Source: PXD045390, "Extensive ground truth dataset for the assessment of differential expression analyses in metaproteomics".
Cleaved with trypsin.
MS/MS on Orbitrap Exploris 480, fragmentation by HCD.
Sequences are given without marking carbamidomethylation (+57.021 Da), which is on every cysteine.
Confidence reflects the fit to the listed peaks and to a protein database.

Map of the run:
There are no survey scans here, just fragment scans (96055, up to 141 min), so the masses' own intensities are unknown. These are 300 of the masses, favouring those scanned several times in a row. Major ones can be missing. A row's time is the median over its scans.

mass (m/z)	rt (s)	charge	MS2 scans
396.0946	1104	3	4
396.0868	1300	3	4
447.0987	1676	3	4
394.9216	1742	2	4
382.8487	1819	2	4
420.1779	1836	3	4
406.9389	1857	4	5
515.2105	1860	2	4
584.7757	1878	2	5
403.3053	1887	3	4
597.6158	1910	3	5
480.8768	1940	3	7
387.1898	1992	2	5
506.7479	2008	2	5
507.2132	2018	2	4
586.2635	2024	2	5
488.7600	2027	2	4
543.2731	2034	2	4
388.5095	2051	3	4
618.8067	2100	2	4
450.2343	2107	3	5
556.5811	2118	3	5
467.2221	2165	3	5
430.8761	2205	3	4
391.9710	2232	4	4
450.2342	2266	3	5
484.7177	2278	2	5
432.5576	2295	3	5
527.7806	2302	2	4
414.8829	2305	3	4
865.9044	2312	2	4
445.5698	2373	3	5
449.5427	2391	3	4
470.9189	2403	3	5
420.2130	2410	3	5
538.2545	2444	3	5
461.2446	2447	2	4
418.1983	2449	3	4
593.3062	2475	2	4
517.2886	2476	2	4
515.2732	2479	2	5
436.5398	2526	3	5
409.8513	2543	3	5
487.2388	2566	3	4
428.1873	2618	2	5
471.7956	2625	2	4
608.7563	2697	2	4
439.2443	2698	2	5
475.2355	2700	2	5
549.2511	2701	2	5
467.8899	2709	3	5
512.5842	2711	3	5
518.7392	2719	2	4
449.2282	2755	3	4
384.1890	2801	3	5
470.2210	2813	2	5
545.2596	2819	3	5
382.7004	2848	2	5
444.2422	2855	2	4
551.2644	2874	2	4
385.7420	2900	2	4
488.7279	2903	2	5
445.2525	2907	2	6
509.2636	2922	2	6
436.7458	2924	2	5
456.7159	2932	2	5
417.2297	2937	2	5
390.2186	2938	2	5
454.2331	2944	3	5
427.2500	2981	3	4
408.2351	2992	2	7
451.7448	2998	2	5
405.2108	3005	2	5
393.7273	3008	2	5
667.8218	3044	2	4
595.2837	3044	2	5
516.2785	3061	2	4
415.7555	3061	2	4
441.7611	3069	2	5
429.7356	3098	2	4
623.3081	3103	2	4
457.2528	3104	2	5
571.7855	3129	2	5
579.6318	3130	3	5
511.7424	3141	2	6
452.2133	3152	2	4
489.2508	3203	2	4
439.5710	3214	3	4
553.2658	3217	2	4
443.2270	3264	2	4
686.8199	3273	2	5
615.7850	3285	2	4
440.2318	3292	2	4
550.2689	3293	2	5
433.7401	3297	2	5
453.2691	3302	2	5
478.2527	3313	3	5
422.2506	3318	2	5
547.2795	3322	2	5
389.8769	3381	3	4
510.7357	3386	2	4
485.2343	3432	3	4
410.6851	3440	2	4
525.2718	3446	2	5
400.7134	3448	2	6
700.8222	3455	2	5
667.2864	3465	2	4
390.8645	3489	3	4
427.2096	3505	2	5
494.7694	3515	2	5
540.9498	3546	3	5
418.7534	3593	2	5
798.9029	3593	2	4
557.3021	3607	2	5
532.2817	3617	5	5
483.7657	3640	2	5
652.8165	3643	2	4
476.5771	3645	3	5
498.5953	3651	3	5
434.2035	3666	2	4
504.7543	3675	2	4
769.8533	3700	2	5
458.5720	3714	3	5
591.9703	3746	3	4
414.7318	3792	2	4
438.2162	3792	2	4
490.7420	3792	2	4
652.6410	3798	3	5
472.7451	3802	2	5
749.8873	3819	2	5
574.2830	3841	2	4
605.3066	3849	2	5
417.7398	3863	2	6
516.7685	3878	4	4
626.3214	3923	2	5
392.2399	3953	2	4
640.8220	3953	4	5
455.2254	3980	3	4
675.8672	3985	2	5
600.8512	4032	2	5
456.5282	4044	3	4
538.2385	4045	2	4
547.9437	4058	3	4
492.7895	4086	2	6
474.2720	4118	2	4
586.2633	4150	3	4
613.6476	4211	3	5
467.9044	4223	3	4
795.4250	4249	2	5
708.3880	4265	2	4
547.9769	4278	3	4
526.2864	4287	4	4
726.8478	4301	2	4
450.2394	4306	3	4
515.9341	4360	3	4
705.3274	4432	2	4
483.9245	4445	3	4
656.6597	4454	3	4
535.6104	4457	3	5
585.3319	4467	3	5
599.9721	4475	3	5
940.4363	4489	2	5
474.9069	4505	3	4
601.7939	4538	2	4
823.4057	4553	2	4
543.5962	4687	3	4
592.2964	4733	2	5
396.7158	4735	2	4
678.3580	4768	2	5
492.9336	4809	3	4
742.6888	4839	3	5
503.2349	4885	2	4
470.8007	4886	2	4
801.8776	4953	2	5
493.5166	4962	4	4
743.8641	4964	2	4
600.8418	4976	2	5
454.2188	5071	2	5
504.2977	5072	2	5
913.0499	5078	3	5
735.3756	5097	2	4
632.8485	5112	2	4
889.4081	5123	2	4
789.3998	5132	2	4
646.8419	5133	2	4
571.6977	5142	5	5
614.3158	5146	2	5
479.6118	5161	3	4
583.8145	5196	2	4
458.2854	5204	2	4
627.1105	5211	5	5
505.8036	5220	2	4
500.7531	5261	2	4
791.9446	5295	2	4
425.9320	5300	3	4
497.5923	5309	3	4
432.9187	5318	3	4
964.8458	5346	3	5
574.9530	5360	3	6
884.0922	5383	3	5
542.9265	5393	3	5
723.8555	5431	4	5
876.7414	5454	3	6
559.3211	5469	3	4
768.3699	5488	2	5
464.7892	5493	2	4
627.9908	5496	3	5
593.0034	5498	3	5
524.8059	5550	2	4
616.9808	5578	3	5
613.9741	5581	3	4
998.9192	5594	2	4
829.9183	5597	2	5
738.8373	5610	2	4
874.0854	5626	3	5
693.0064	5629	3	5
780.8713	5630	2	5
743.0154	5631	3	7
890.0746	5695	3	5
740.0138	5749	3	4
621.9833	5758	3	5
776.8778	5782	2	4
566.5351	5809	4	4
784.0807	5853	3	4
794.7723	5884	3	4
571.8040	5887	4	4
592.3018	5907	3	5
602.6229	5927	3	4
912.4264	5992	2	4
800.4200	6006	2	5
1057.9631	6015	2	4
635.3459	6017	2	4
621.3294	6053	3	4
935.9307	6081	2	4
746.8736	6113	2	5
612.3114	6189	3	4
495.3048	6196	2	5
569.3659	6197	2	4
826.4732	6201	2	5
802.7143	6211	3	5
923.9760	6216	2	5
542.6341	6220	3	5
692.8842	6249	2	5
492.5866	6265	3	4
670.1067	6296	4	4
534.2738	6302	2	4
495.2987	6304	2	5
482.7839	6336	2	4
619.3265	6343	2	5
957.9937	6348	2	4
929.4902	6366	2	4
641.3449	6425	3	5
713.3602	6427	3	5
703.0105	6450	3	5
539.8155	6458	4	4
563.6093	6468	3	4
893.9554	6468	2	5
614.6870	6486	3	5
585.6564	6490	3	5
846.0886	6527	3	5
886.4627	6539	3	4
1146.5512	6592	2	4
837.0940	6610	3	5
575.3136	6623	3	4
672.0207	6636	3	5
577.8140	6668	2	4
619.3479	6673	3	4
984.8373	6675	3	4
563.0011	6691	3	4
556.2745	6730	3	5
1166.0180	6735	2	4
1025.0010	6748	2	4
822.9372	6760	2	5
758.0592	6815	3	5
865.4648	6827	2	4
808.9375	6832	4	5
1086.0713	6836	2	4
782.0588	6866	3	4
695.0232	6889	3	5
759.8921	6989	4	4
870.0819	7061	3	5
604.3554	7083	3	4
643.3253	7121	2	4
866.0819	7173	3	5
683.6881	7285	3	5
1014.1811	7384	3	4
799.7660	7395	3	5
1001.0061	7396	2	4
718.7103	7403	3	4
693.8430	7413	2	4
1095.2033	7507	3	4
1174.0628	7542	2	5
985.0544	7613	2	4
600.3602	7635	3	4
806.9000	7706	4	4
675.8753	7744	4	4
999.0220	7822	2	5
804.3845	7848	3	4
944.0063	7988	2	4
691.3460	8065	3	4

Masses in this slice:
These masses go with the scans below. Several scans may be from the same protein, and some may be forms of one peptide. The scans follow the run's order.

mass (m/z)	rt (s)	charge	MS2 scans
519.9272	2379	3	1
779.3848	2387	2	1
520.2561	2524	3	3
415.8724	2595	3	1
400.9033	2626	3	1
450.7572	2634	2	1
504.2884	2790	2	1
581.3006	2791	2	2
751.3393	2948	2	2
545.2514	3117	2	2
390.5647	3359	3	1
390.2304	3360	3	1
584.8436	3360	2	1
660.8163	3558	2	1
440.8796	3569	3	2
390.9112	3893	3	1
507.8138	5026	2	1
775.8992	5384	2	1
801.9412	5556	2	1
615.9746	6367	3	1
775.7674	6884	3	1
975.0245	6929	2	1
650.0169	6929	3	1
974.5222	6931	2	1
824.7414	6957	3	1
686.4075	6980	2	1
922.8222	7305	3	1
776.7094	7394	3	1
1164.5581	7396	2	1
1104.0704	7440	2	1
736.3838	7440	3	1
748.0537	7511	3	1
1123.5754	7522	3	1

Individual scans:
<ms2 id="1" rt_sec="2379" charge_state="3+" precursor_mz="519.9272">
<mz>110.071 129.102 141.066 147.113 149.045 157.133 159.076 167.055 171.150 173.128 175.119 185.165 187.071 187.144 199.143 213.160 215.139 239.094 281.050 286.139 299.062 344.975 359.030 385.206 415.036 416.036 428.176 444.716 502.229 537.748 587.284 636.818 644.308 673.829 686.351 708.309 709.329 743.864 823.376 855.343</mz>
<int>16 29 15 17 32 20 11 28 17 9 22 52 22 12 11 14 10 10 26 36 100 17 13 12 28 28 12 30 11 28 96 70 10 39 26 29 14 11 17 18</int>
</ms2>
Peptide call: ADVVVADERENGQR, confident, 99%
From: 3-dehydroquinate synthase (aroB, Q1MB46, Rhizobium johnstonii)
Annotation: a2 (159.076), y1 (175.119), b2 (187.071), b3 (286.139), b4 (385.206), y7^2+ (444.716), y8^2+ (502.229), y9^2+ (537.748), y10^2+ (587.284), y11^2+ (636.818), y12^2+ (686.351), y13^2+ (743.864)

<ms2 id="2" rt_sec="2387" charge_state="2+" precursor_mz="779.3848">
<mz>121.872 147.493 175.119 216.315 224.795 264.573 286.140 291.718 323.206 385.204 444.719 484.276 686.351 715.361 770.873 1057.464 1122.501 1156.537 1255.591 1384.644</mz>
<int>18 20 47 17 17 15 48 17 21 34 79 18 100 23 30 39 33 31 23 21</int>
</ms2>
The same neutral mass as scan 1, at another charge and at about the same time. The peaks in common include that scan's b3, b4, y1, y7^2+ and y12^2+.
Peptide call: ADVVVADERENGQR, confident, 99%
From: 3-dehydroquinate synthase (aroB, Q1MB46, Rhizobium johnstonii)
Annotation: y1 (175.119), b3 (286.140), b4 (385.204), y7^2+ (444.719), b5 (484.276), y12^2+ (686.351), p-17^2+ (770.873), y9-17 (1057.464), y10-17 (1156.537), b12 (1255.591)

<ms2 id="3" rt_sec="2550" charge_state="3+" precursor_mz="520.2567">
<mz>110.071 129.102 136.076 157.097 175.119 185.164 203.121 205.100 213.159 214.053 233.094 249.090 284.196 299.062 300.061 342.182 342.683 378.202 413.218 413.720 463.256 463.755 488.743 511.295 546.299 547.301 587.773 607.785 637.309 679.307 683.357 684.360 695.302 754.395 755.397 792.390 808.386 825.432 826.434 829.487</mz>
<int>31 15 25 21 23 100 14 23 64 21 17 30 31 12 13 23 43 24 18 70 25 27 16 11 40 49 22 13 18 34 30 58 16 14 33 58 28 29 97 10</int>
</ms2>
Peptide call: ADVVVADEREN(+0.98)GQR, doubtful, 25%
From: 3-dehydroquinate synthase (aroB, Q1MB46, Rhizobium johnstonii), if the peptide is right
Annotation: y1 (175.119), y10^2+ (587.773), y11^2+ (637.309)

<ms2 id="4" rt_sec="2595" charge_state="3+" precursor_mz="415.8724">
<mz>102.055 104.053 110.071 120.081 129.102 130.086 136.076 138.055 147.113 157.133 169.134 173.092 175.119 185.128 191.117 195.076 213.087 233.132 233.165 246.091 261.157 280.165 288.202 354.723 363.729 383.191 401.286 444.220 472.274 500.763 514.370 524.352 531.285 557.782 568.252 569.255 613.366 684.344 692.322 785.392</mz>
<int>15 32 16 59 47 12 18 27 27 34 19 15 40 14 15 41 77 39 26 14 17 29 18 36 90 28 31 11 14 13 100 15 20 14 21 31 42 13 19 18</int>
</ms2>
Peptide call: MNLASPDDARR, leaning, 75%
From: 3-dehydroquinate synthase (aroB, Q1MB46, Rhizobium johnstonii), if the peptide is right
Annotation: immonium M (104.053), y1 (175.119), b2 (246.091), y8^2+ (444.220), y9^2+ (500.763), y10^2+ (557.782)

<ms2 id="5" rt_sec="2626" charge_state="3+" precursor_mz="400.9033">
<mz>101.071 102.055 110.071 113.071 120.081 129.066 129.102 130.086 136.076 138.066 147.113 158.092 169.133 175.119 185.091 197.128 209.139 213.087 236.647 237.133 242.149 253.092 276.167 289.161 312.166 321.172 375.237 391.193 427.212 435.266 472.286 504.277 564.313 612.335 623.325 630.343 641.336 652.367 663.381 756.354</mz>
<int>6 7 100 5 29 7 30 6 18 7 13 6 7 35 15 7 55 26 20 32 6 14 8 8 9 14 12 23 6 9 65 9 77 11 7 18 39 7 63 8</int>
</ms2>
Peptide call: TGKIETVPVTR, confident, 99%
From: Cyclic di-GMP-binding protein (celB, Q1MIR8, Rhizobium johnstonii)
Annotation: immonium E (102.055), y1-17 (158.092), y1 (175.119), y4^2+ (236.647), y2 (276.167), y3 (375.237), y4 (472.286), b6-18 (612.335), b6 (630.343)

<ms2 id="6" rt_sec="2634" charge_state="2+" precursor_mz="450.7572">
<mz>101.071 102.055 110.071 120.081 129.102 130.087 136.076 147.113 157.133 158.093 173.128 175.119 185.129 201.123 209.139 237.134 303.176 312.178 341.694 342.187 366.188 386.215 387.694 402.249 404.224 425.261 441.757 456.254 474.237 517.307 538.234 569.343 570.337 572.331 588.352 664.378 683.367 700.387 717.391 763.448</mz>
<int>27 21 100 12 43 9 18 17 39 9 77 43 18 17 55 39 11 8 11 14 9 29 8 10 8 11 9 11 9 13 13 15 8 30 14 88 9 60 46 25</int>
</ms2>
Peptide call: HVFLATGR, confident, 99%
From: Precorrin-6a reductase (Precorrin-6x reductase) (cobK, Q1M5A8, Rhizobium johnstonii)
Annotation: immonium H (110.071), immonium F (120.081), internal LA-28 (157.133), y1-17 (158.093), y1 (175.119), internal LA (185.129), a2 (209.139), b2 (237.134), b3-18 (366.188), y4-18 (386.215), y4 (404.224), y5 (517.307), y6 (664.378), y7 (763.448)

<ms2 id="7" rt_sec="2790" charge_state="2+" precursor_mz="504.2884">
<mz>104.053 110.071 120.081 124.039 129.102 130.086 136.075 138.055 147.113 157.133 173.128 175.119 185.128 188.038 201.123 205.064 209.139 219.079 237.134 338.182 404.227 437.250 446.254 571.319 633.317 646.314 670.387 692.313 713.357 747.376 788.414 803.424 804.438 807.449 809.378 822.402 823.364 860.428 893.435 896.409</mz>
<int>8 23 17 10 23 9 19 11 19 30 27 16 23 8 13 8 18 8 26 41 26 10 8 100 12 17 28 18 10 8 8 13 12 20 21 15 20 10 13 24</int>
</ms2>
Peptide call: TVHVPLGER, fairly confident, 90%
From: 3-dehydroquinate synthase (aroB, Q1MB46, Rhizobium johnstonii)
Annotation: immonium H (110.071), a2 (173.128), y1 (175.119), b2 (201.123), internal VH-28 (209.139), internal VH (237.134), b3 (338.182), y7^2+ (404.227), b4 (437.250), y5 (571.319), y6 (670.387), y7 (807.449)

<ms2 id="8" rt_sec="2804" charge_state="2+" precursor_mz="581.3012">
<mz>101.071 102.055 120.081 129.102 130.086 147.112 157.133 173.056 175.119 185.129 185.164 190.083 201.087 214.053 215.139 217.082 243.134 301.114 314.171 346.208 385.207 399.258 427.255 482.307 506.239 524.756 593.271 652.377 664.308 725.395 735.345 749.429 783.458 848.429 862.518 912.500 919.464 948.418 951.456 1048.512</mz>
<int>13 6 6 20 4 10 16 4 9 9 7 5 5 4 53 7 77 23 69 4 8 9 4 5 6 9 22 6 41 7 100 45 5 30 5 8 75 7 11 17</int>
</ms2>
Peptide call: IEAIAASCQAK, confident, 99%
From: 3-dehydroquinate synthase (aroB, Q1MB46, Rhizobium johnstonii)
Annotation: immonium Q (101.071), immonium E (102.055), y1-18 (129.102), y1-17 (130.086), y1 (147.112), internal AI-28 (157.133), internal AI (185.129), internal EA (201.087), a2 (215.139), b2 (243.134), b3 (314.171), y3 (346.208), internal EAIA (385.207), a4 (399.258), b4 (427.255), y4 (506.239), y10^2+ (524.756), y5 (593.271), y6 (664.308), y7 (735.345), y8 (848.429), y9 (919.464), y10 (1048.512)

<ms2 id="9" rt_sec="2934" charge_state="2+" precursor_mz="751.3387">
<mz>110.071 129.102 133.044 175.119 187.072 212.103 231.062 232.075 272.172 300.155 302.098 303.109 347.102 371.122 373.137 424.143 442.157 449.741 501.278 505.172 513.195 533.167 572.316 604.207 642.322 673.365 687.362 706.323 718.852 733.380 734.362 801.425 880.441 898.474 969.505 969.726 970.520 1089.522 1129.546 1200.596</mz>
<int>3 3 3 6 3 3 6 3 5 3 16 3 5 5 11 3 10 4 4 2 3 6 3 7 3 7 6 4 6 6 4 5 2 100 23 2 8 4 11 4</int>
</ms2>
Peptide call: DDAACAPGATAGATPR, confident, 99%
From: Cyclic di-GMP-binding protein (celB, Q1MIR8, Rhizobium johnstonii)
Annotation: immonium C(cam) (133.044), y1 (175.119), internal DA (187.072), b2 (231.062), internal AC (232.075), y2 (272.172), b3 (302.098), b4 (373.137), y10^2+ (449.741), y5 (501.278), a5 (505.172), b5 (533.167), y6 (572.316), b6 (604.207), y7 (673.365), y9 (801.425), y10 (898.474), y11 (969.505), y12 (1129.546), y13 (1200.596)

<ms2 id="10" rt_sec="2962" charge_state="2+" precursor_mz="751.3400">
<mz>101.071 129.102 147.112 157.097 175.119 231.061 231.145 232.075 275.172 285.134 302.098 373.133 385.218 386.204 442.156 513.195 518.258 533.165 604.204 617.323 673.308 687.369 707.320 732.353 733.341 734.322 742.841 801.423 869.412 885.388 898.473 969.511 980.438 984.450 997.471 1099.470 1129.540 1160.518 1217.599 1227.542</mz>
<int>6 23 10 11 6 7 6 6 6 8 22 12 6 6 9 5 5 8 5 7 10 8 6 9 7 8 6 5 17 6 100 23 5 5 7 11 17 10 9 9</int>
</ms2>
The same precursor as scan 9 and at about the same time. Recurring here: that scan's b4, b5, b6, y1, y9, y10, y11 and y12.
Peptide call: DDAACAPGATAGATPR, fairly confident, 90%
From: Cyclic di-GMP-binding protein (celB, Q1MIR8, Rhizobium johnstonii)
Annotation: y1 (175.119), b2 (231.061), internal AC (232.075), b3 (302.098), b4 (373.133), b5 (533.165), b6 (604.204), y9 (801.423), y10 (898.473), y11 (969.511), y12 (1129.540)

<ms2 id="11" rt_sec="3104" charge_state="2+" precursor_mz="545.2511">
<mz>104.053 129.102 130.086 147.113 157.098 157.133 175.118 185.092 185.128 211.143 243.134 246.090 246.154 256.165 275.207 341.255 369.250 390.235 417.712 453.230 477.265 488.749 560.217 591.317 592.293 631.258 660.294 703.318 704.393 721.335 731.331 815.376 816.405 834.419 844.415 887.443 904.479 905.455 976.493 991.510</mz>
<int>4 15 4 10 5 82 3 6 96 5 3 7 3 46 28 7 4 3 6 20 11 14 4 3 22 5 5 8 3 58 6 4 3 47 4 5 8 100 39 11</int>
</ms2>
Peptide call: MNLASPDDAR, fairly confident, 90%
From: 3-dehydroquinate synthase (aroB, Q1MB46, Rhizobium johnstonii)
Annotation: immonium M (104.053), y1 (175.118), b2 (246.090), y2 (246.154), y6 (660.294), y7 (731.331), y8 (844.415)

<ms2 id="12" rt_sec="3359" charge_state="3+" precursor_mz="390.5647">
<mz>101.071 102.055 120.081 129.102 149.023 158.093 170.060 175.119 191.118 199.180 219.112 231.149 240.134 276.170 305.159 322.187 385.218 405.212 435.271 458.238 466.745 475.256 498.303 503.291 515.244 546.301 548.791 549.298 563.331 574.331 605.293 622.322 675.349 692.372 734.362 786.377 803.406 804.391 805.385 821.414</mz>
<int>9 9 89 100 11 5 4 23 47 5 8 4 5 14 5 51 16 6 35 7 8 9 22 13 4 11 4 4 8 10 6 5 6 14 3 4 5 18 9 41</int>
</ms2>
Peptide call: RLDIPAGTAVR selected as M+1, fairly confident, 90%
From: Urease subunit beta (ureB, Q1MCV6, Rhizobium johnstonii)
Annotation: y1-17 (158.093), y1 (175.119), b3 (385.218), b4 (498.303), y5 (503.291), y6 (574.331)

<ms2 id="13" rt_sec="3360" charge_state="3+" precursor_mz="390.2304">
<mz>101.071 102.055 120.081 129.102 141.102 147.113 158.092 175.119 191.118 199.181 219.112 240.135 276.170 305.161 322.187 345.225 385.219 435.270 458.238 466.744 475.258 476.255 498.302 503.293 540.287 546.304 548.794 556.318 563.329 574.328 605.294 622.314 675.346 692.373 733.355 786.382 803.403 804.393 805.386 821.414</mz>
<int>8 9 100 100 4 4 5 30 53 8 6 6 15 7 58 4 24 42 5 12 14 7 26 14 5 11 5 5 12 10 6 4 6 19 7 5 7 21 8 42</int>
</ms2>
Peptide call: RLDIPAGTAVR, confident, 99%
From: Urease subunit beta (ureB, Q1MCV6, Rhizobium johnstonii)
Annotation: y1-17 (158.092), y1 (175.119), y3 (345.225), b3 (385.219), b4 (498.302), y5 (503.293), y6-18 (556.318), y6 (574.328)
Probable second peptide in the scan: AFKEEQIFR (3+, m/z 389.88): b2 (219.112), y2 (322.187), y3 (435.270), y4 (563.329), b5 (605.294), y5 (692.373), b6 (733.355), y6 (821.414)

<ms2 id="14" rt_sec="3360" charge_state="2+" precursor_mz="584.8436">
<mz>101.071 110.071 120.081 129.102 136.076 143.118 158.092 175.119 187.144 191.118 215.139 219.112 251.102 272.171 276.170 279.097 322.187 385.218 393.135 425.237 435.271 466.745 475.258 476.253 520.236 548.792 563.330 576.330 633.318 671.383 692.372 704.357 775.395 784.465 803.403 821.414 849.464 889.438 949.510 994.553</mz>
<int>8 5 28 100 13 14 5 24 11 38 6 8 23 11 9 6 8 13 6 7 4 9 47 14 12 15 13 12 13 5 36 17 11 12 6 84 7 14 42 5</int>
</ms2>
Peptide call: RLDIPAGTAVR, fairly confident, 90%
From: Urease subunit beta (ureB, Q1MCV6, Rhizobium johnstonii)
Annotation: y1-17 (158.092), y1 (175.119), b3 (385.218), p-17^2+ (576.330), y7 (671.383), y8 (784.465), b10 (994.553)
Probable second peptide in the scan: AFKEEQIFR (2+, m/z 584.31): b2 (219.112), y2 (322.187), y3 (435.271), y4 (563.330), y5 (692.372), y6 (821.414), y7 (949.510)

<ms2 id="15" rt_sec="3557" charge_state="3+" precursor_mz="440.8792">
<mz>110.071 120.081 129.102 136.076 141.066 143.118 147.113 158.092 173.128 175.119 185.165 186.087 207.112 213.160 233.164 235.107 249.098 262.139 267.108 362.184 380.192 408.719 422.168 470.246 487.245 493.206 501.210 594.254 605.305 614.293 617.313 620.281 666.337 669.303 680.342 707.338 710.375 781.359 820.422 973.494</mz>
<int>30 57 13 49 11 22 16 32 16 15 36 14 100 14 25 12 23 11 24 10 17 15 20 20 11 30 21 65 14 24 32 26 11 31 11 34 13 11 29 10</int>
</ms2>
Peptide call: SFEHLITACDK, confident, 99%
From: 3-dehydroquinate synthase (aroB, Q1MB46, Rhizobium johnstonii)
Annotation: immonium H (110.071), immonium F (120.081), y1-18 (129.102), y1 (147.113), a2 (207.112), b2 (235.107), internal EH-18 (249.098), y2 (262.139), internal EH (267.108), internal EHL-18 (362.184), internal EHL (380.192), y3 (422.168), y4 (493.206), b4 (501.210), y5 (594.254), b5 (614.293), y6 (707.338), y7 (820.422)

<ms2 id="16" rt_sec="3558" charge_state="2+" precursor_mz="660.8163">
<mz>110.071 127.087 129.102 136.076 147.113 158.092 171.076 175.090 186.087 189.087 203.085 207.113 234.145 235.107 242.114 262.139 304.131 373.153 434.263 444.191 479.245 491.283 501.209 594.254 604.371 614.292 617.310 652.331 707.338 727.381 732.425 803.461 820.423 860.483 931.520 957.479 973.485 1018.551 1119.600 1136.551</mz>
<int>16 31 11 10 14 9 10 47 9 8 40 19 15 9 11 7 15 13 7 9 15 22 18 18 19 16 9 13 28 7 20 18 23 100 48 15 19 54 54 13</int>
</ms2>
Same neutral mass as scan 15, at another charge and at about the same time. The peaks in common include scan 15's b2, b4, b5, y1, y2, y5, y6 and y7.
Peptide call: SFEHLITACDK, confident, 99%
From: 3-dehydroquinate synthase (aroB, Q1MB46, Rhizobium johnstonii)
Annotation: immonium H (110.071), y1-18 (129.102), y1 (147.113), a2 (207.113), b2 (235.107), y2 (262.139), y8^2+ (479.245), b4 (501.209), y5 (594.254), b5 (614.292), y6 (707.338), b6 (727.381), y7 (820.423), y8 (957.479)
Probable second peptide in the scan: AMTSAGAQLGSISK (2+, m/z 661.34): b2 (203.085), y2 (234.145), b3 (304.131), y4 (434.263), y5 (491.283), y7 (732.425), y8 (803.461), y9 (860.483), y10 (931.520), y11 (1018.551), y12 (1119.600)

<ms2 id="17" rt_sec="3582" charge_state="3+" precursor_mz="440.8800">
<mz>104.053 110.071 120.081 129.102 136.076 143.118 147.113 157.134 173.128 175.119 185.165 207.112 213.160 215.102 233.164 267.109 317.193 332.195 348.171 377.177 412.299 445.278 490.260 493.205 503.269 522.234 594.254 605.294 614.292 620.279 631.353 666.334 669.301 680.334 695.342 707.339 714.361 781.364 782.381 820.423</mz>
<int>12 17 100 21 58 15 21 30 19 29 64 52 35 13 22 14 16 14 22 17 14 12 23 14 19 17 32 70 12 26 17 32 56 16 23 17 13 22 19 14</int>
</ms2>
Same neutral mass as scan 16, in a different charge state and at about the same time. Shared peaks include scan 16's b5, y1, y5, y6 and y7.
Peptide call: SFEHLITACDK, confident, 99%
From: 3-dehydroquinate synthase (aroB, Q1MB46, Rhizobium johnstonii)
Annotation: immonium H (110.071), immonium F (120.081), y1-18 (129.102), y1 (147.113), a2 (207.112), y4 (493.205), y5 (594.254), b5 (614.292), y6 (707.339), y7 (820.423)

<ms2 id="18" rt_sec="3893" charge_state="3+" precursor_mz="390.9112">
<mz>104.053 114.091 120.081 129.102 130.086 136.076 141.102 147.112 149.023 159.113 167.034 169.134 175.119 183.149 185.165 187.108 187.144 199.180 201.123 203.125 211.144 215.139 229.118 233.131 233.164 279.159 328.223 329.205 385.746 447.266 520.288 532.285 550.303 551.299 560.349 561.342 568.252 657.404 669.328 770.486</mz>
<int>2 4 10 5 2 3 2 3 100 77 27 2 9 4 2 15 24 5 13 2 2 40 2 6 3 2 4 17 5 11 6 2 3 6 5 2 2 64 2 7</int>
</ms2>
Peptide call: SVTLIPLSGKR, confident, 99%
From: Urease subunit beta (ureB, Q1MCV6, Rhizobium johnstonii)
Annotation: a2 (159.113), y1 (175.119), internal IP-28 (183.149), b2 (187.108), internal TL-28 (187.144), internal VT (201.123), internal IP (211.144), internal TL (215.139), internal TLI (328.223), y6^2+ (329.205), y7^2+ (385.746), y4 (447.266), y5 (560.349), y6 (657.404), y7 (770.486)

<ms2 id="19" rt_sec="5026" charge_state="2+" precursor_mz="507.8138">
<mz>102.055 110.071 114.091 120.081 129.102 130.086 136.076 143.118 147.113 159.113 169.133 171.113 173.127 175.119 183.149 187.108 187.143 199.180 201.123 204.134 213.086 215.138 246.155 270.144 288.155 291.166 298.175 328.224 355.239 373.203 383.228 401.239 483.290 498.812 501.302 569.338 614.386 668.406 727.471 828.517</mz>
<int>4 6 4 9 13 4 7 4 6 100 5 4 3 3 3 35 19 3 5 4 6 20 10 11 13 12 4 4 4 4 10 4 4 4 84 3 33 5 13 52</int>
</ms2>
Against scan 18, the neutral mass is about 156.10 Da lighter. Recurring here: that scan's b2. Shifted by that mass: that scan's y4 to 291.166 (y3 here), y6 to 501.302 (y5 here), y7 to 614.386 (y6 here).
Peptide call: SVTLIPLSGK, confident, 99%
From: Urease subunit beta (ureB, Q1MCV6, Rhizobium johnstonii)
Annotation: y1-18 (129.102), y1-17 (130.086), y1 (147.113), a2 (159.113), internal VT-28 (173.127), b2 (187.108), internal TL-28 (187.143), internal VT (201.123), y2 (204.134), internal TL (215.138), b3-18 (270.144), b3 (288.155), y3 (291.166), internal PLS (298.175), internal TLI (328.224), b4-18 (383.228), b4 (401.239), y5-18 (483.290), p-18^2+ (498.812), y5 (501.302), y6 (614.386), y7 (727.471), y8 (828.517)

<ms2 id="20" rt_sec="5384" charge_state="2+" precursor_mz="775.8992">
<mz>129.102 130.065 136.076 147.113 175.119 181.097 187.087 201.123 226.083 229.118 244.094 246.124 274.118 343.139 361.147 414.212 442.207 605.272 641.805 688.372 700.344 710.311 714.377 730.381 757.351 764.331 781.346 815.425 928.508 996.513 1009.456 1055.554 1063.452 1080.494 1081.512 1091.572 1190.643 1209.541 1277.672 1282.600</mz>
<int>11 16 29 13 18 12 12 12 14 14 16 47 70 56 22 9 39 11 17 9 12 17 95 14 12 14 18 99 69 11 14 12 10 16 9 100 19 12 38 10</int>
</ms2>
Peptide call: SWSVYLTPEQAAAK, confident, 99%
From: Cyclic di-GMP-binding protein (celB, Q1MIR8, Rhizobium johnstonii)
Annotation: y1-18 (129.102), immonium Y (136.076), y1 (147.113), y2-17 (201.123), a2 (246.124), b2 (274.118), b3-18 (343.139), b3 (361.147), b4-18 (442.207), b5-18 (605.272), y7 (714.377), y8 (815.425), y9 (928.508), y10 (1091.572), y11 (1190.643), y12 (1277.672)

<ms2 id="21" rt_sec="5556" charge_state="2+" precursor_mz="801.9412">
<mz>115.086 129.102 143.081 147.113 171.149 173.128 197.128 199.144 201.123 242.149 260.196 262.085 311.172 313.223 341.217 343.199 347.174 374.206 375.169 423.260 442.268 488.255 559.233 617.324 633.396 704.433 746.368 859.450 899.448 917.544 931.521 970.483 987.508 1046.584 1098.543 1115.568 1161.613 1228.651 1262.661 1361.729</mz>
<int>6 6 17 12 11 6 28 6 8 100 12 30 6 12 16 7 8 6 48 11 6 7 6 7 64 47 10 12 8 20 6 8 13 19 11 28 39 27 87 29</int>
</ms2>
Peptide call: AAVVTDENVAPLYLK, confident, 99%
From: 3-dehydroquinate synthase (aroB, Q1MB46, Rhizobium johnstonii)
Annotation: a2 (115.086), y1-18 (129.102), b2 (143.081), y1 (147.113), internal VV-28 (171.149), internal VT-28 (173.128), internal VV (199.144), internal VT (201.123), b3 (242.149), y2 (260.196), a4 (313.223), b4 (341.217), internal PLY (374.206), y3 (423.260), b5 (442.268), y5 (633.396), y6 (704.433), b9 (899.448), y8 (917.544), b10 (970.483), y9 (1046.584), y10 (1161.613), y11 (1262.661), y12 (1361.729)
Probable second peptide in the scan: M(+15.99)NIIQQLEAEQAAK (2+, m/z 801.91): b2 (262.085), b3 (375.169), b4 (488.255), y6 (617.324), y7 (746.368), y8 (859.450), y9 (987.508), y10 (1115.568), y11 (1228.651)

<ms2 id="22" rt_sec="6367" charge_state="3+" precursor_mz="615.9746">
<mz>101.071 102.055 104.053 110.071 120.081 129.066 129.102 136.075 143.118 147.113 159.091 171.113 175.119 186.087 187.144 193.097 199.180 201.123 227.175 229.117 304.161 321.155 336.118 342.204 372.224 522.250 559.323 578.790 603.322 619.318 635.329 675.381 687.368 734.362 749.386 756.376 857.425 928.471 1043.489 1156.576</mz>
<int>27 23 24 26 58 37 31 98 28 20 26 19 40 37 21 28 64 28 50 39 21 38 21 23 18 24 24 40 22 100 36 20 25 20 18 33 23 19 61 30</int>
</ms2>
Peptide call: AGGYDLLIDATHPFAER, confident, 99%
From: Precorrin-6a reductase (Precorrin-6x reductase) (cobK, Q1M5A8, Rhizobium johnstonii)
Annotation: a2 (101.071), immonium E (102.055), immonium H (110.071), immonium F (120.081), b2 (129.066), immonium Y (136.075), y1 (175.119), b3 (186.087), internal LL-28 (199.180), internal DL-28 (201.123), internal LL (227.175), internal DL (229.117), y2 (304.161), internal GYD (336.118), internal DLL (342.204), y9^2+ (522.250), y10^2+ (578.790), y5 (619.318), y11^2+ (635.329), y13^2+ (749.386), y6 (756.376), y7 (857.425), y8 (928.471), y9 (1043.489), y10 (1156.576)

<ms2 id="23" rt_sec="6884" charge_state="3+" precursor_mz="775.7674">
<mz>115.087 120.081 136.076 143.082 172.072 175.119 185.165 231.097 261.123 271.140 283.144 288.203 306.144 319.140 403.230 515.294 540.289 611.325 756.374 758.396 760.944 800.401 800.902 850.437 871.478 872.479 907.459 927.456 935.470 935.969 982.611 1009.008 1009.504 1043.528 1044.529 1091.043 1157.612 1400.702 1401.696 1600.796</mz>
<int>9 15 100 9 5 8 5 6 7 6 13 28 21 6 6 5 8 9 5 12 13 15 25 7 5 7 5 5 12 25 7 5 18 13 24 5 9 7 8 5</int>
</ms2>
Peptide call: TEFDIVVPALEQPGTTKPLLR selected as M+1, leaning, 80%
From: Cyclic di-GMP-binding protein (celB, Q1MIR8, Rhizobium johnstonii), if the peptide is right
Annotation: immonium F (120.081), y1 (175.119), b2 (231.097), y2 (288.203), y14^2+ (760.944), y9 (982.611)

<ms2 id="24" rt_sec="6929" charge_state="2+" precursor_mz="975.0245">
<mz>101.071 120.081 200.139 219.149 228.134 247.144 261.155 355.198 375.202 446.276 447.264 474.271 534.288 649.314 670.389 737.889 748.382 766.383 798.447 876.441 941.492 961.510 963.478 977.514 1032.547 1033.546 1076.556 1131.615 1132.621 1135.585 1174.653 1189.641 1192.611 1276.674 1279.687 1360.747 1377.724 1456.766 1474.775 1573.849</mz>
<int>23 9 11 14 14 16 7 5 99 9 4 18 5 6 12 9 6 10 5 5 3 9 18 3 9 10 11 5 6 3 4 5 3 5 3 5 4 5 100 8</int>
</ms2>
Peptide call: FVQVPTSLLSQVDSSVGGK selected as M+1, confident, 99%
From: 3-dehydroquinate synthase (aroB, Q1MB46, Rhizobium johnstonii)
Annotation: immonium Q (101.071), immonium F (120.081), internal VQ-28 (200.139), a2 (219.149), internal VQ (228.134), b2 (247.144), y3 (261.155), b3 (375.202), a4 (446.276), b4 (474.271), y6 (534.288), y7 (649.314), y15^2+ (737.889), y8 (748.382), y9 (876.441), y10 (963.478), y11 (1076.556), y12 (1189.641), y13 (1276.674), y14 (1377.724), y15-18 (1456.766), y15 (1474.775), y16 (1573.849)

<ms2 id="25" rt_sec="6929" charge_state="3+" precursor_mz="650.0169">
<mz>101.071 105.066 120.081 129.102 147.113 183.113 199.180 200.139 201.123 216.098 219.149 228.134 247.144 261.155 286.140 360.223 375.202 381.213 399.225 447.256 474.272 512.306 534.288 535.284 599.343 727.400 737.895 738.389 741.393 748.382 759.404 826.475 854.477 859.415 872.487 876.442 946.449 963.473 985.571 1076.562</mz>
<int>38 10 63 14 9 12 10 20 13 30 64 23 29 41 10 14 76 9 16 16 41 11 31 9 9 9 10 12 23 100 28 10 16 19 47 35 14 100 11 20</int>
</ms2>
Peptide call: FVQVPTSLLSQVDSSVGGK, confident, 99%
From: 3-dehydroquinate synthase (aroB, Q1MB46, Rhizobium johnstonii)
Annotation: immonium Q (101.071), immonium F (120.081), y1-18 (129.102), y1 (147.113), internal SL-18 (183.113), internal VQ-28 (200.139), internal SL (201.123), internal SQ (216.098), a2 (219.149), internal VQ (228.134), b2 (247.144), y3 (261.155), internal PTS (286.140), y4 (360.223), b3 (375.202), internal PTSL (399.225), y5 (447.256), b4 (474.272), internal PTSLL (512.306), y6 (534.288), internal PTSLLS (599.343), y15^2+ (737.895), b7-18 (741.393), y8 (748.382), b7 (759.404), b8-18 (854.477), y9-17 (859.415), b8 (872.487), y9 (876.442), y10-17 (946.449), y10 (963.473), b9 (985.571), y11 (1076.562)

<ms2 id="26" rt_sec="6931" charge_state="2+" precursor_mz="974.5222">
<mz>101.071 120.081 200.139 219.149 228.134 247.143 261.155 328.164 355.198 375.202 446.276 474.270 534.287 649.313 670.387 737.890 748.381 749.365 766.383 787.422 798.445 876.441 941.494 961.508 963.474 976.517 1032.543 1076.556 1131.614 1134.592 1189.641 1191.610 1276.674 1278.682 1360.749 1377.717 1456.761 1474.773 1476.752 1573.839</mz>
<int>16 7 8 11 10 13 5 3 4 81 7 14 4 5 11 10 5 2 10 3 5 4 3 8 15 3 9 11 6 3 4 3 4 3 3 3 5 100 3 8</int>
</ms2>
The same neutral mass as scan 25, in a different charge state and at about the same time. Recurring here: scan 25's b4, y3, y6, y8, y9, y10, y11 and y15^2+.
Peptide call: FVQVPTSLLSQVDSSVGGK, confident, 99%
From: 3-dehydroquinate synthase (aroB, Q1MB46, Rhizobium johnstonii)
Annotation: immonium Q (101.071), immonium F (120.081), internal VQ-28 (200.139), a2 (219.149), internal VQ (228.134), b2 (247.143), y3 (261.155), b3 (375.202), a4 (446.276), b4 (474.270), y6 (534.287), y7 (649.313), y15^2+ (737.890), y8 (748.381), y16^2+ (787.422), y9 (876.441), y10 (963.474), y11 (1076.556), y12 (1189.641), y13 (1276.674), y14 (1377.717), y15-18 (1456.761), y15 (1474.773), y16 (1573.839)

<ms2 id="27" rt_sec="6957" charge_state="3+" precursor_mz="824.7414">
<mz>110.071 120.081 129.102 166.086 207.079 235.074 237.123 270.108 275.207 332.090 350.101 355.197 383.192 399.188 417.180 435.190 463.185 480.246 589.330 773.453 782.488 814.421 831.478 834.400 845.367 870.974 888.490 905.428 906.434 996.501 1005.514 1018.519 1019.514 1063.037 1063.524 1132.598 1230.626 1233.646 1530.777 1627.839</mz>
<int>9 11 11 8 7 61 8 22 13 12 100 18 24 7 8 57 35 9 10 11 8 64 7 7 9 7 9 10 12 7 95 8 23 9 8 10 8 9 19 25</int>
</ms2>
Peptide call: M(+15.99)SDIPGDLPPAETLMDAIAQDKK, confident, 99%
From: 3-dehydroquinate synthase (aroB, Q1MB46, Rhizobium johnstonii)
Annotation: y1-18 (129.102), a2 (207.079), b2 (235.074), internal PGD (270.108), y2 (275.207), b3-18 (332.090), b3 (350.101), internal DIPG (383.192), b4-64 (399.188), a4 (435.190), b4 (463.185), internal PGDLP (480.246), y5 (589.330), y7 (773.453), y15^2+ (814.421), b8 (845.367), y16^2+ (870.974), y8 (888.490), y19-18^2+ (996.501), y19^2+ (1005.514), y9 (1019.514), y10 (1132.598), y11 (1233.646), y14 (1530.777), y15 (1627.839)

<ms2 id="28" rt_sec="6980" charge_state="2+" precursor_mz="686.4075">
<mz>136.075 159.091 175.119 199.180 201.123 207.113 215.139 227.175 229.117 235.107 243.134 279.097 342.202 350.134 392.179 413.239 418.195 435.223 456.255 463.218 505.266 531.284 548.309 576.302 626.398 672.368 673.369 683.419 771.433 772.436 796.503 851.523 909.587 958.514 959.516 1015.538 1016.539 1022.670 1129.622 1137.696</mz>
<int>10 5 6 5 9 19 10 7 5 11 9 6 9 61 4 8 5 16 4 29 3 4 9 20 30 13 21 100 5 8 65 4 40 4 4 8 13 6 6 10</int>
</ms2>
Peptide call: AYDILIGPGLIAR, fairly confident, 90%
From: 3-dehydroquinate synthase (aroB, Q1MB46, Rhizobium johnstonii)
Annotation: immonium Y (136.075), y1 (175.119), internal IL-28 (199.180), internal DI-28 (201.123), a2 (207.113), internal IL (227.175), internal DI (229.117), b2 (235.107), internal YD (279.097), internal DIL (342.202), b3 (350.134), internal YDI (392.179), a4 (435.223), b4 (463.218), internal YDIL (505.266), a5 (548.309), b5 (576.302), y6 (626.398), y7 (683.419), y8 (796.503), y9 (909.587), y10 (1022.670), y11 (1137.696)

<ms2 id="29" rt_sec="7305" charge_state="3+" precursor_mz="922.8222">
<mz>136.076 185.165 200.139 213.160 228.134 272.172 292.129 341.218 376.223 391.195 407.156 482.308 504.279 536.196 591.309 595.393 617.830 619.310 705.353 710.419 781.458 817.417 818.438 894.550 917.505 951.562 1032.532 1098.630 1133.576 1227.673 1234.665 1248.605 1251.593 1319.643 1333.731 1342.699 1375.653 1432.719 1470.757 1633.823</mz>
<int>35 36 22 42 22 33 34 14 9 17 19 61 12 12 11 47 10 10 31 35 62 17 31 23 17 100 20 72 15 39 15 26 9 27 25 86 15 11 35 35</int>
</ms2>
Peptide call: NLIGVFHQPDLVLADTDVLNSLSER selected as M+1, confident, 99%
From: 3-dehydroquinate synthase (aroB, Q1MB46, Rhizobium johnstonii)
Annotation: a2 (200.139), b2 (228.134), b3 (341.218), y3 (391.195), y4 (504.279), y5 (591.309), b11^2+ (617.830), y6 (705.353), y7 (818.438), y8 (917.505), y9 (1032.532), y10 (1133.576), b11 (1234.665), y11 (1248.605), y12 (1319.643), b12 (1333.731), y13 (1432.719)

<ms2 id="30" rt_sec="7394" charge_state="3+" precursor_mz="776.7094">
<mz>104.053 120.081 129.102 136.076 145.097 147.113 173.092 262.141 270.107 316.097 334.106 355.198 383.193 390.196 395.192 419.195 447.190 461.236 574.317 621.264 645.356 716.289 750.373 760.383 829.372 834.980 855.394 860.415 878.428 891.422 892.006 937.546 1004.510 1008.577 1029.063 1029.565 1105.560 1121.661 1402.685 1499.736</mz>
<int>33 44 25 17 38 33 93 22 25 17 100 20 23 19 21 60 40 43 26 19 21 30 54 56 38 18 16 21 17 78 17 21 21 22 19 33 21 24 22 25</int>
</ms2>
Peptide call: MSDIPGDLPPAETLMDAIAQDK, confident, 99%
From: 3-dehydroquinate synthase (aroB, Q1MB46, Rhizobium johnstonii)
Annotation: immonium M (104.053), y1-18 (129.102), y1 (147.113), y2 (262.141), internal PGD (270.107), b3-18 (316.097), b3 (334.106), internal DIPG (383.193), y3 (390.196), internal PPAE (395.192), a4 (419.195), b4 (447.190), y4 (461.236), y5 (574.317), y6 (645.356), b7 (716.289), y14^2+ (750.373), y7 (760.383), b8 (829.372), y8 (891.422), y9 (1004.510), y10 (1105.560), y13 (1402.685), y14 (1499.736)

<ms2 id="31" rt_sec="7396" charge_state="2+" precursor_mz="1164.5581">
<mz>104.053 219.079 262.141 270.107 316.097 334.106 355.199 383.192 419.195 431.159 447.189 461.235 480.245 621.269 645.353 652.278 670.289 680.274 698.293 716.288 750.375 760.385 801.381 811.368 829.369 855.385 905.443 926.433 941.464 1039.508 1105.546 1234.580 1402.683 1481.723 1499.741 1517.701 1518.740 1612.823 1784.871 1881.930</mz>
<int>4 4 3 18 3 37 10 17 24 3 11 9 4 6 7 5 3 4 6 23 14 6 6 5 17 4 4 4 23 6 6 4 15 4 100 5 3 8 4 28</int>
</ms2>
The same neutral mass as scan 30, in a different charge state and at about the same time. The peaks in common include scan 30's y2, y4, y6, y7, y10, y13, y14 and y14^2+.
Peptide call: MSDIPGDLPPAETLMDAIAQDK, confident, 99%
From: 3-dehydroquinate synthase (aroB, Q1MB46, Rhizobium johnstonii)
Annotation: immonium M (104.053), b2 (219.079), y2 (262.141), internal PGD (270.107), b3-18 (316.097), b3 (334.106), internal DIPG (383.192), a4 (419.195), b4 (447.189), y4 (461.235), internal PGDLP (480.245), y6 (645.353), b7-18 (698.293), b7 (716.288), y14^2+ (750.375), y7 (760.385), a8 (801.381), b8-18 (811.368), b8 (829.369), b9 (926.433), y18^2+ (941.464), y10 (1105.546), y11 (1234.580), y13 (1402.683), y14-18 (1481.723), y14 (1499.741), y15 (1612.823), y17 (1784.871), y18 (1881.930)

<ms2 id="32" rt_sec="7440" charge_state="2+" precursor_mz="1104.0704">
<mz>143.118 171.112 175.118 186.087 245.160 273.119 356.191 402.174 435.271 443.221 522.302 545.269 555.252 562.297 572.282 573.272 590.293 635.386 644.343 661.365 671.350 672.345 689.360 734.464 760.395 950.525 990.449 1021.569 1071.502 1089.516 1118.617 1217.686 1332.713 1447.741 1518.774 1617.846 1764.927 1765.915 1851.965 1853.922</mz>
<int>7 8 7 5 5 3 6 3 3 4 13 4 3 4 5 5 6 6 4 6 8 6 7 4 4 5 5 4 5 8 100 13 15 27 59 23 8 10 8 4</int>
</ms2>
Peptide call: GIGQSFVADDVPASEVISFLR, confident, 99%
From: 3-dehydroquinate synthase (aroB, Q1MB46, Rhizobium johnstonii)
Annotation: a2 (143.118), b2 (171.112), y1 (175.118), internal GQ (186.087), internal GQS (273.119), b4 (356.191), y3 (435.271), b5 (443.221), y4 (522.302), a6 (562.297), b6-18 (572.282), b6-17 (573.272), b6 (590.293), y5 (635.386), a7 (661.365), b7-18 (671.350), b7 (689.360), b8 (760.395), y8 (950.525), b10 (990.449), y9 (1021.569), b11-18 (1071.502), b11 (1089.516), y10 (1118.617), y11 (1217.686), y12 (1332.713), y13 (1447.741), y14 (1518.774), y15 (1617.846), y16 (1764.927), y17 (1851.965)

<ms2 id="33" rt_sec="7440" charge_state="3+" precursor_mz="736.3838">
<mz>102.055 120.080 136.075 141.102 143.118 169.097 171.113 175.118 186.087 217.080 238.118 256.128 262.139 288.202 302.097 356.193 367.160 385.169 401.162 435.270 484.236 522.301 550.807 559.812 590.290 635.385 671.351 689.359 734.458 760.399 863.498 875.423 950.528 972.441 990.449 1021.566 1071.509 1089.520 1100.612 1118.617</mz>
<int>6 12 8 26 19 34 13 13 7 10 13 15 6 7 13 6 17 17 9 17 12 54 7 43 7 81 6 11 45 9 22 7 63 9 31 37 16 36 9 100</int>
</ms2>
The same neutral mass as scan 32, in a different charge state and at about the same time. The peaks in common include that scan's b11, y1, y3, y4, y5, y8, y9 and y10.
Peptide call: GIGQSFVADDVPASEVISFLR, confident, 99%
From: 3-dehydroquinate synthase (aroB, Q1MB46, Rhizobium johnstonii)
Annotation: immonium E (102.055), immonium F (120.080), internal PA-28 (141.102), a2 (143.118), internal PA (169.097), b2 (171.113), y1 (175.118), internal GQ (186.087), internal SE (217.080), internal PAS-18 (238.118), internal PAS (256.128), y2 (288.202), internal ADD (302.097), b4 (356.193), internal PASE (385.169), internal VADD (401.162), y3 (435.270), internal PASEV (484.236), y4 (522.301), y10-18^2+ (550.807), y10^2+ (559.812), b6 (590.290), y5 (635.385), b7-18 (671.351), b7 (689.359), y6 (734.458), b8 (760.399), y7 (863.498), b9 (875.423), y8 (950.528), b10-18 (972.441), b10 (990.449), y9 (1021.566), b11-18 (1071.509), b11 (1089.520), y10-18 (1100.612), y10 (1118.617)

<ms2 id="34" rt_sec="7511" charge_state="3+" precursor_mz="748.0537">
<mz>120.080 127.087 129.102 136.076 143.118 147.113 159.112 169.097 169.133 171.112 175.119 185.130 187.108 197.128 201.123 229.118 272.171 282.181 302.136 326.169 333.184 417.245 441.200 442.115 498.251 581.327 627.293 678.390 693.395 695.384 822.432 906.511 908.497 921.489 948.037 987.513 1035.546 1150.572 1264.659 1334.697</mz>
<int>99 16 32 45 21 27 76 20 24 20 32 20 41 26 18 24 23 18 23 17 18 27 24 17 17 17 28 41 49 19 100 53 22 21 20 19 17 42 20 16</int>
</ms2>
Peptide call: SVDPVEPALALDNVEYILER, fairly confident, 90%
From: Precorrin-6a reductase (Precorrin-6x reductase) (cobK, Q1M5A8, Rhizobium johnstonii)
Annotation: immonium Y (136.076), a2 (159.112), b2-18 (169.097), internal PV-28 (169.133), y1 (175.119), internal AL (185.130), b2 (187.108), internal PV (197.128), internal VE-28 (201.123), internal VE (229.118), internal PAL (282.181), b3 (302.136), internal PVE (326.169), y3 (417.245), internal DPVE (441.200), b5 (498.251), internal PALALD (581.327), b6 (627.293), y5 (693.395), y6 (822.432), y7 (921.489), y8 (1035.546), y9 (1150.572), y11 (1334.697)

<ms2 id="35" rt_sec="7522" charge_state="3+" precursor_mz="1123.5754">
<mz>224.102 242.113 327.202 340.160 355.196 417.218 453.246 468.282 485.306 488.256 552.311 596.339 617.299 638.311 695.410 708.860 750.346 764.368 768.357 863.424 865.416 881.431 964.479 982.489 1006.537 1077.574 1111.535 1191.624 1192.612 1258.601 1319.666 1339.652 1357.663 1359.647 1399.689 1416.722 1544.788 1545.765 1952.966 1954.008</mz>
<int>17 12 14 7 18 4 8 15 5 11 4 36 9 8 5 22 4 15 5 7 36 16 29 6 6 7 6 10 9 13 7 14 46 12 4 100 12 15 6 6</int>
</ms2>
Peptide call: VGSPDGPSAITFEVPSGLLQPGANLVTFEANQR, confident, 99%
From: Cyclic di-GMP-binding protein (celB, Q1MIR8, Rhizobium johnstonii)
Annotation: internal GSP-18 (224.102), internal GSP (242.113), internal NLV (327.202), internal PGAN (340.160), internal PSGL (355.196), y3 (417.218), internal PGANL (453.246), internal PSGLL (468.282), y4 (488.256), internal PGANLV (552.311), internal PSGLLQ (596.339), y5 (617.299), y13^2+ (708.860), b9-18 (750.346), y6 (764.368), b9 (768.357), b10-18 (863.424), y7 (865.416), b10 (881.431), y8 (964.479), b11 (982.489), y19^2+ (1006.537), y9 (1077.574), b12-18 (1111.535), y10 (1191.624), b13 (1258.601), y12 (1319.666), b14-18 (1339.652), b14 (1357.663), y13-17 (1399.689), y13 (1416.722), y14 (1544.788), b20 (1952.966)

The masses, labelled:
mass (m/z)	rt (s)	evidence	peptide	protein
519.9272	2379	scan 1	ADVVVADERENGQR	aroB
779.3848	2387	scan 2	ADVVVADERENGQR	aroB
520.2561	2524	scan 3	ADVVVADEREN(+0.98)GQR (only a guess)	aroB, if the peptide is right
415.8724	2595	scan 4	MNLASPDDARR (uncertain)	aroB, if the peptide is right
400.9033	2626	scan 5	TGKIETVPVTR	celB
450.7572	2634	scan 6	HVFLATGR	cobK
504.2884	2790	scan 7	TVHVPLGER	aroB
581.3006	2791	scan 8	IEAIAASCQAK	aroB
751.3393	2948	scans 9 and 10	DDAACAPGATAGATPR	celB
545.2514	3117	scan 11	MNLASPDDAR	aroB
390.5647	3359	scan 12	RLDIPAGTAVR selected as M+1	ureB
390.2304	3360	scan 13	RLDIPAGTAVR	ureB
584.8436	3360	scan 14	RLDIPAGTAVR	ureB
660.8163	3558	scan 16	SFEHLITACDK	aroB
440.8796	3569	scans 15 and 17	SFEHLITACDK	aroB
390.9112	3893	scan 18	SVTLIPLSGKR	ureB
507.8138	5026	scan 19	SVTLIPLSGK	ureB
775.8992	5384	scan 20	SWSVYLTPEQAAAK	celB
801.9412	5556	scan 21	AAVVTDENVAPLYLK	aroB
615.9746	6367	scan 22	AGGYDLLIDATHPFAER	cobK
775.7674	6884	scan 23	TEFDIVVPALEQPGTTKPLLR selected as M+1 (uncertain)	celB, if the peptide is right
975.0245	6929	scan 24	FVQVPTSLLSQVDSSVGGK selected as M+1	aroB
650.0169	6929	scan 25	FVQVPTSLLSQVDSSVGGK	aroB
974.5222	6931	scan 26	FVQVPTSLLSQVDSSVGGK	aroB
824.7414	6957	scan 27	M(+15.99)SDIPGDLPPAETLMDAIAQDKK	aroB
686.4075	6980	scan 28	AYDILIGPGLIAR	aroB
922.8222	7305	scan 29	NLIGVFHQPDLVLADTDVLNSLSER selected as M+1	aroB
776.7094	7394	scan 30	MSDIPGDLPPAETLMDAIAQDK	aroB
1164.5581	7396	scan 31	MSDIPGDLPPAETLMDAIAQDK	aroB
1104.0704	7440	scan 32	GIGQSFVADDVPASEVISFLR	aroB
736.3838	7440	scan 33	GIGQSFVADDVPASEVISFLR	aroB
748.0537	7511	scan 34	SVDPVEPALALDNVEYILER	cobK
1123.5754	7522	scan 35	VGSPDGPSAITFEVPSGLLQPGANLVTFEANQR	celB

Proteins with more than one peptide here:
- Scans 1, 2, 7, 8, 11, 15, 16, 17, 21, 24, 25, 26, 27, 28, 29, 30, 31, 32 and 33: 12 peptides of 3-dehydroquinate synthase (aroB, Q1MB46, Rhizobium johnstonii). These scans cover residues 12-33, 47-61, 87-97, 134-152, 162-186, 225-249, 293-302, 317-339 and 352-372 of its 376 residues. Scans 3 and 4 may belong here too.
- Scans 5, 9, 10, 20 and 35: 4 peptides of Cyclic di-GMP-binding protein (celB, Q1MIR8, Rhizobium johnstonii). These scans cover residues 128-141, 175-207, 506-521 and 755-765 of its 820 residues. Scan 23 may belong here too.
- Scans 6, 22 and 34: 3 peptides of Precorrin-6a reductase (Precorrin-6x reductase) (cobK, Q1M5A8, Rhizobium johnstonii). These scans cover residues 65-81, 132-139 and 157-176 of its 256 residues.
- Scans 12, 13, 14, 18 and 19: 3 peptides of Urease subunit beta (ureB, Q1MCV6, Rhizobium johnstonii). These scans cover residues 60-70 and 78-88 of its 101 residues.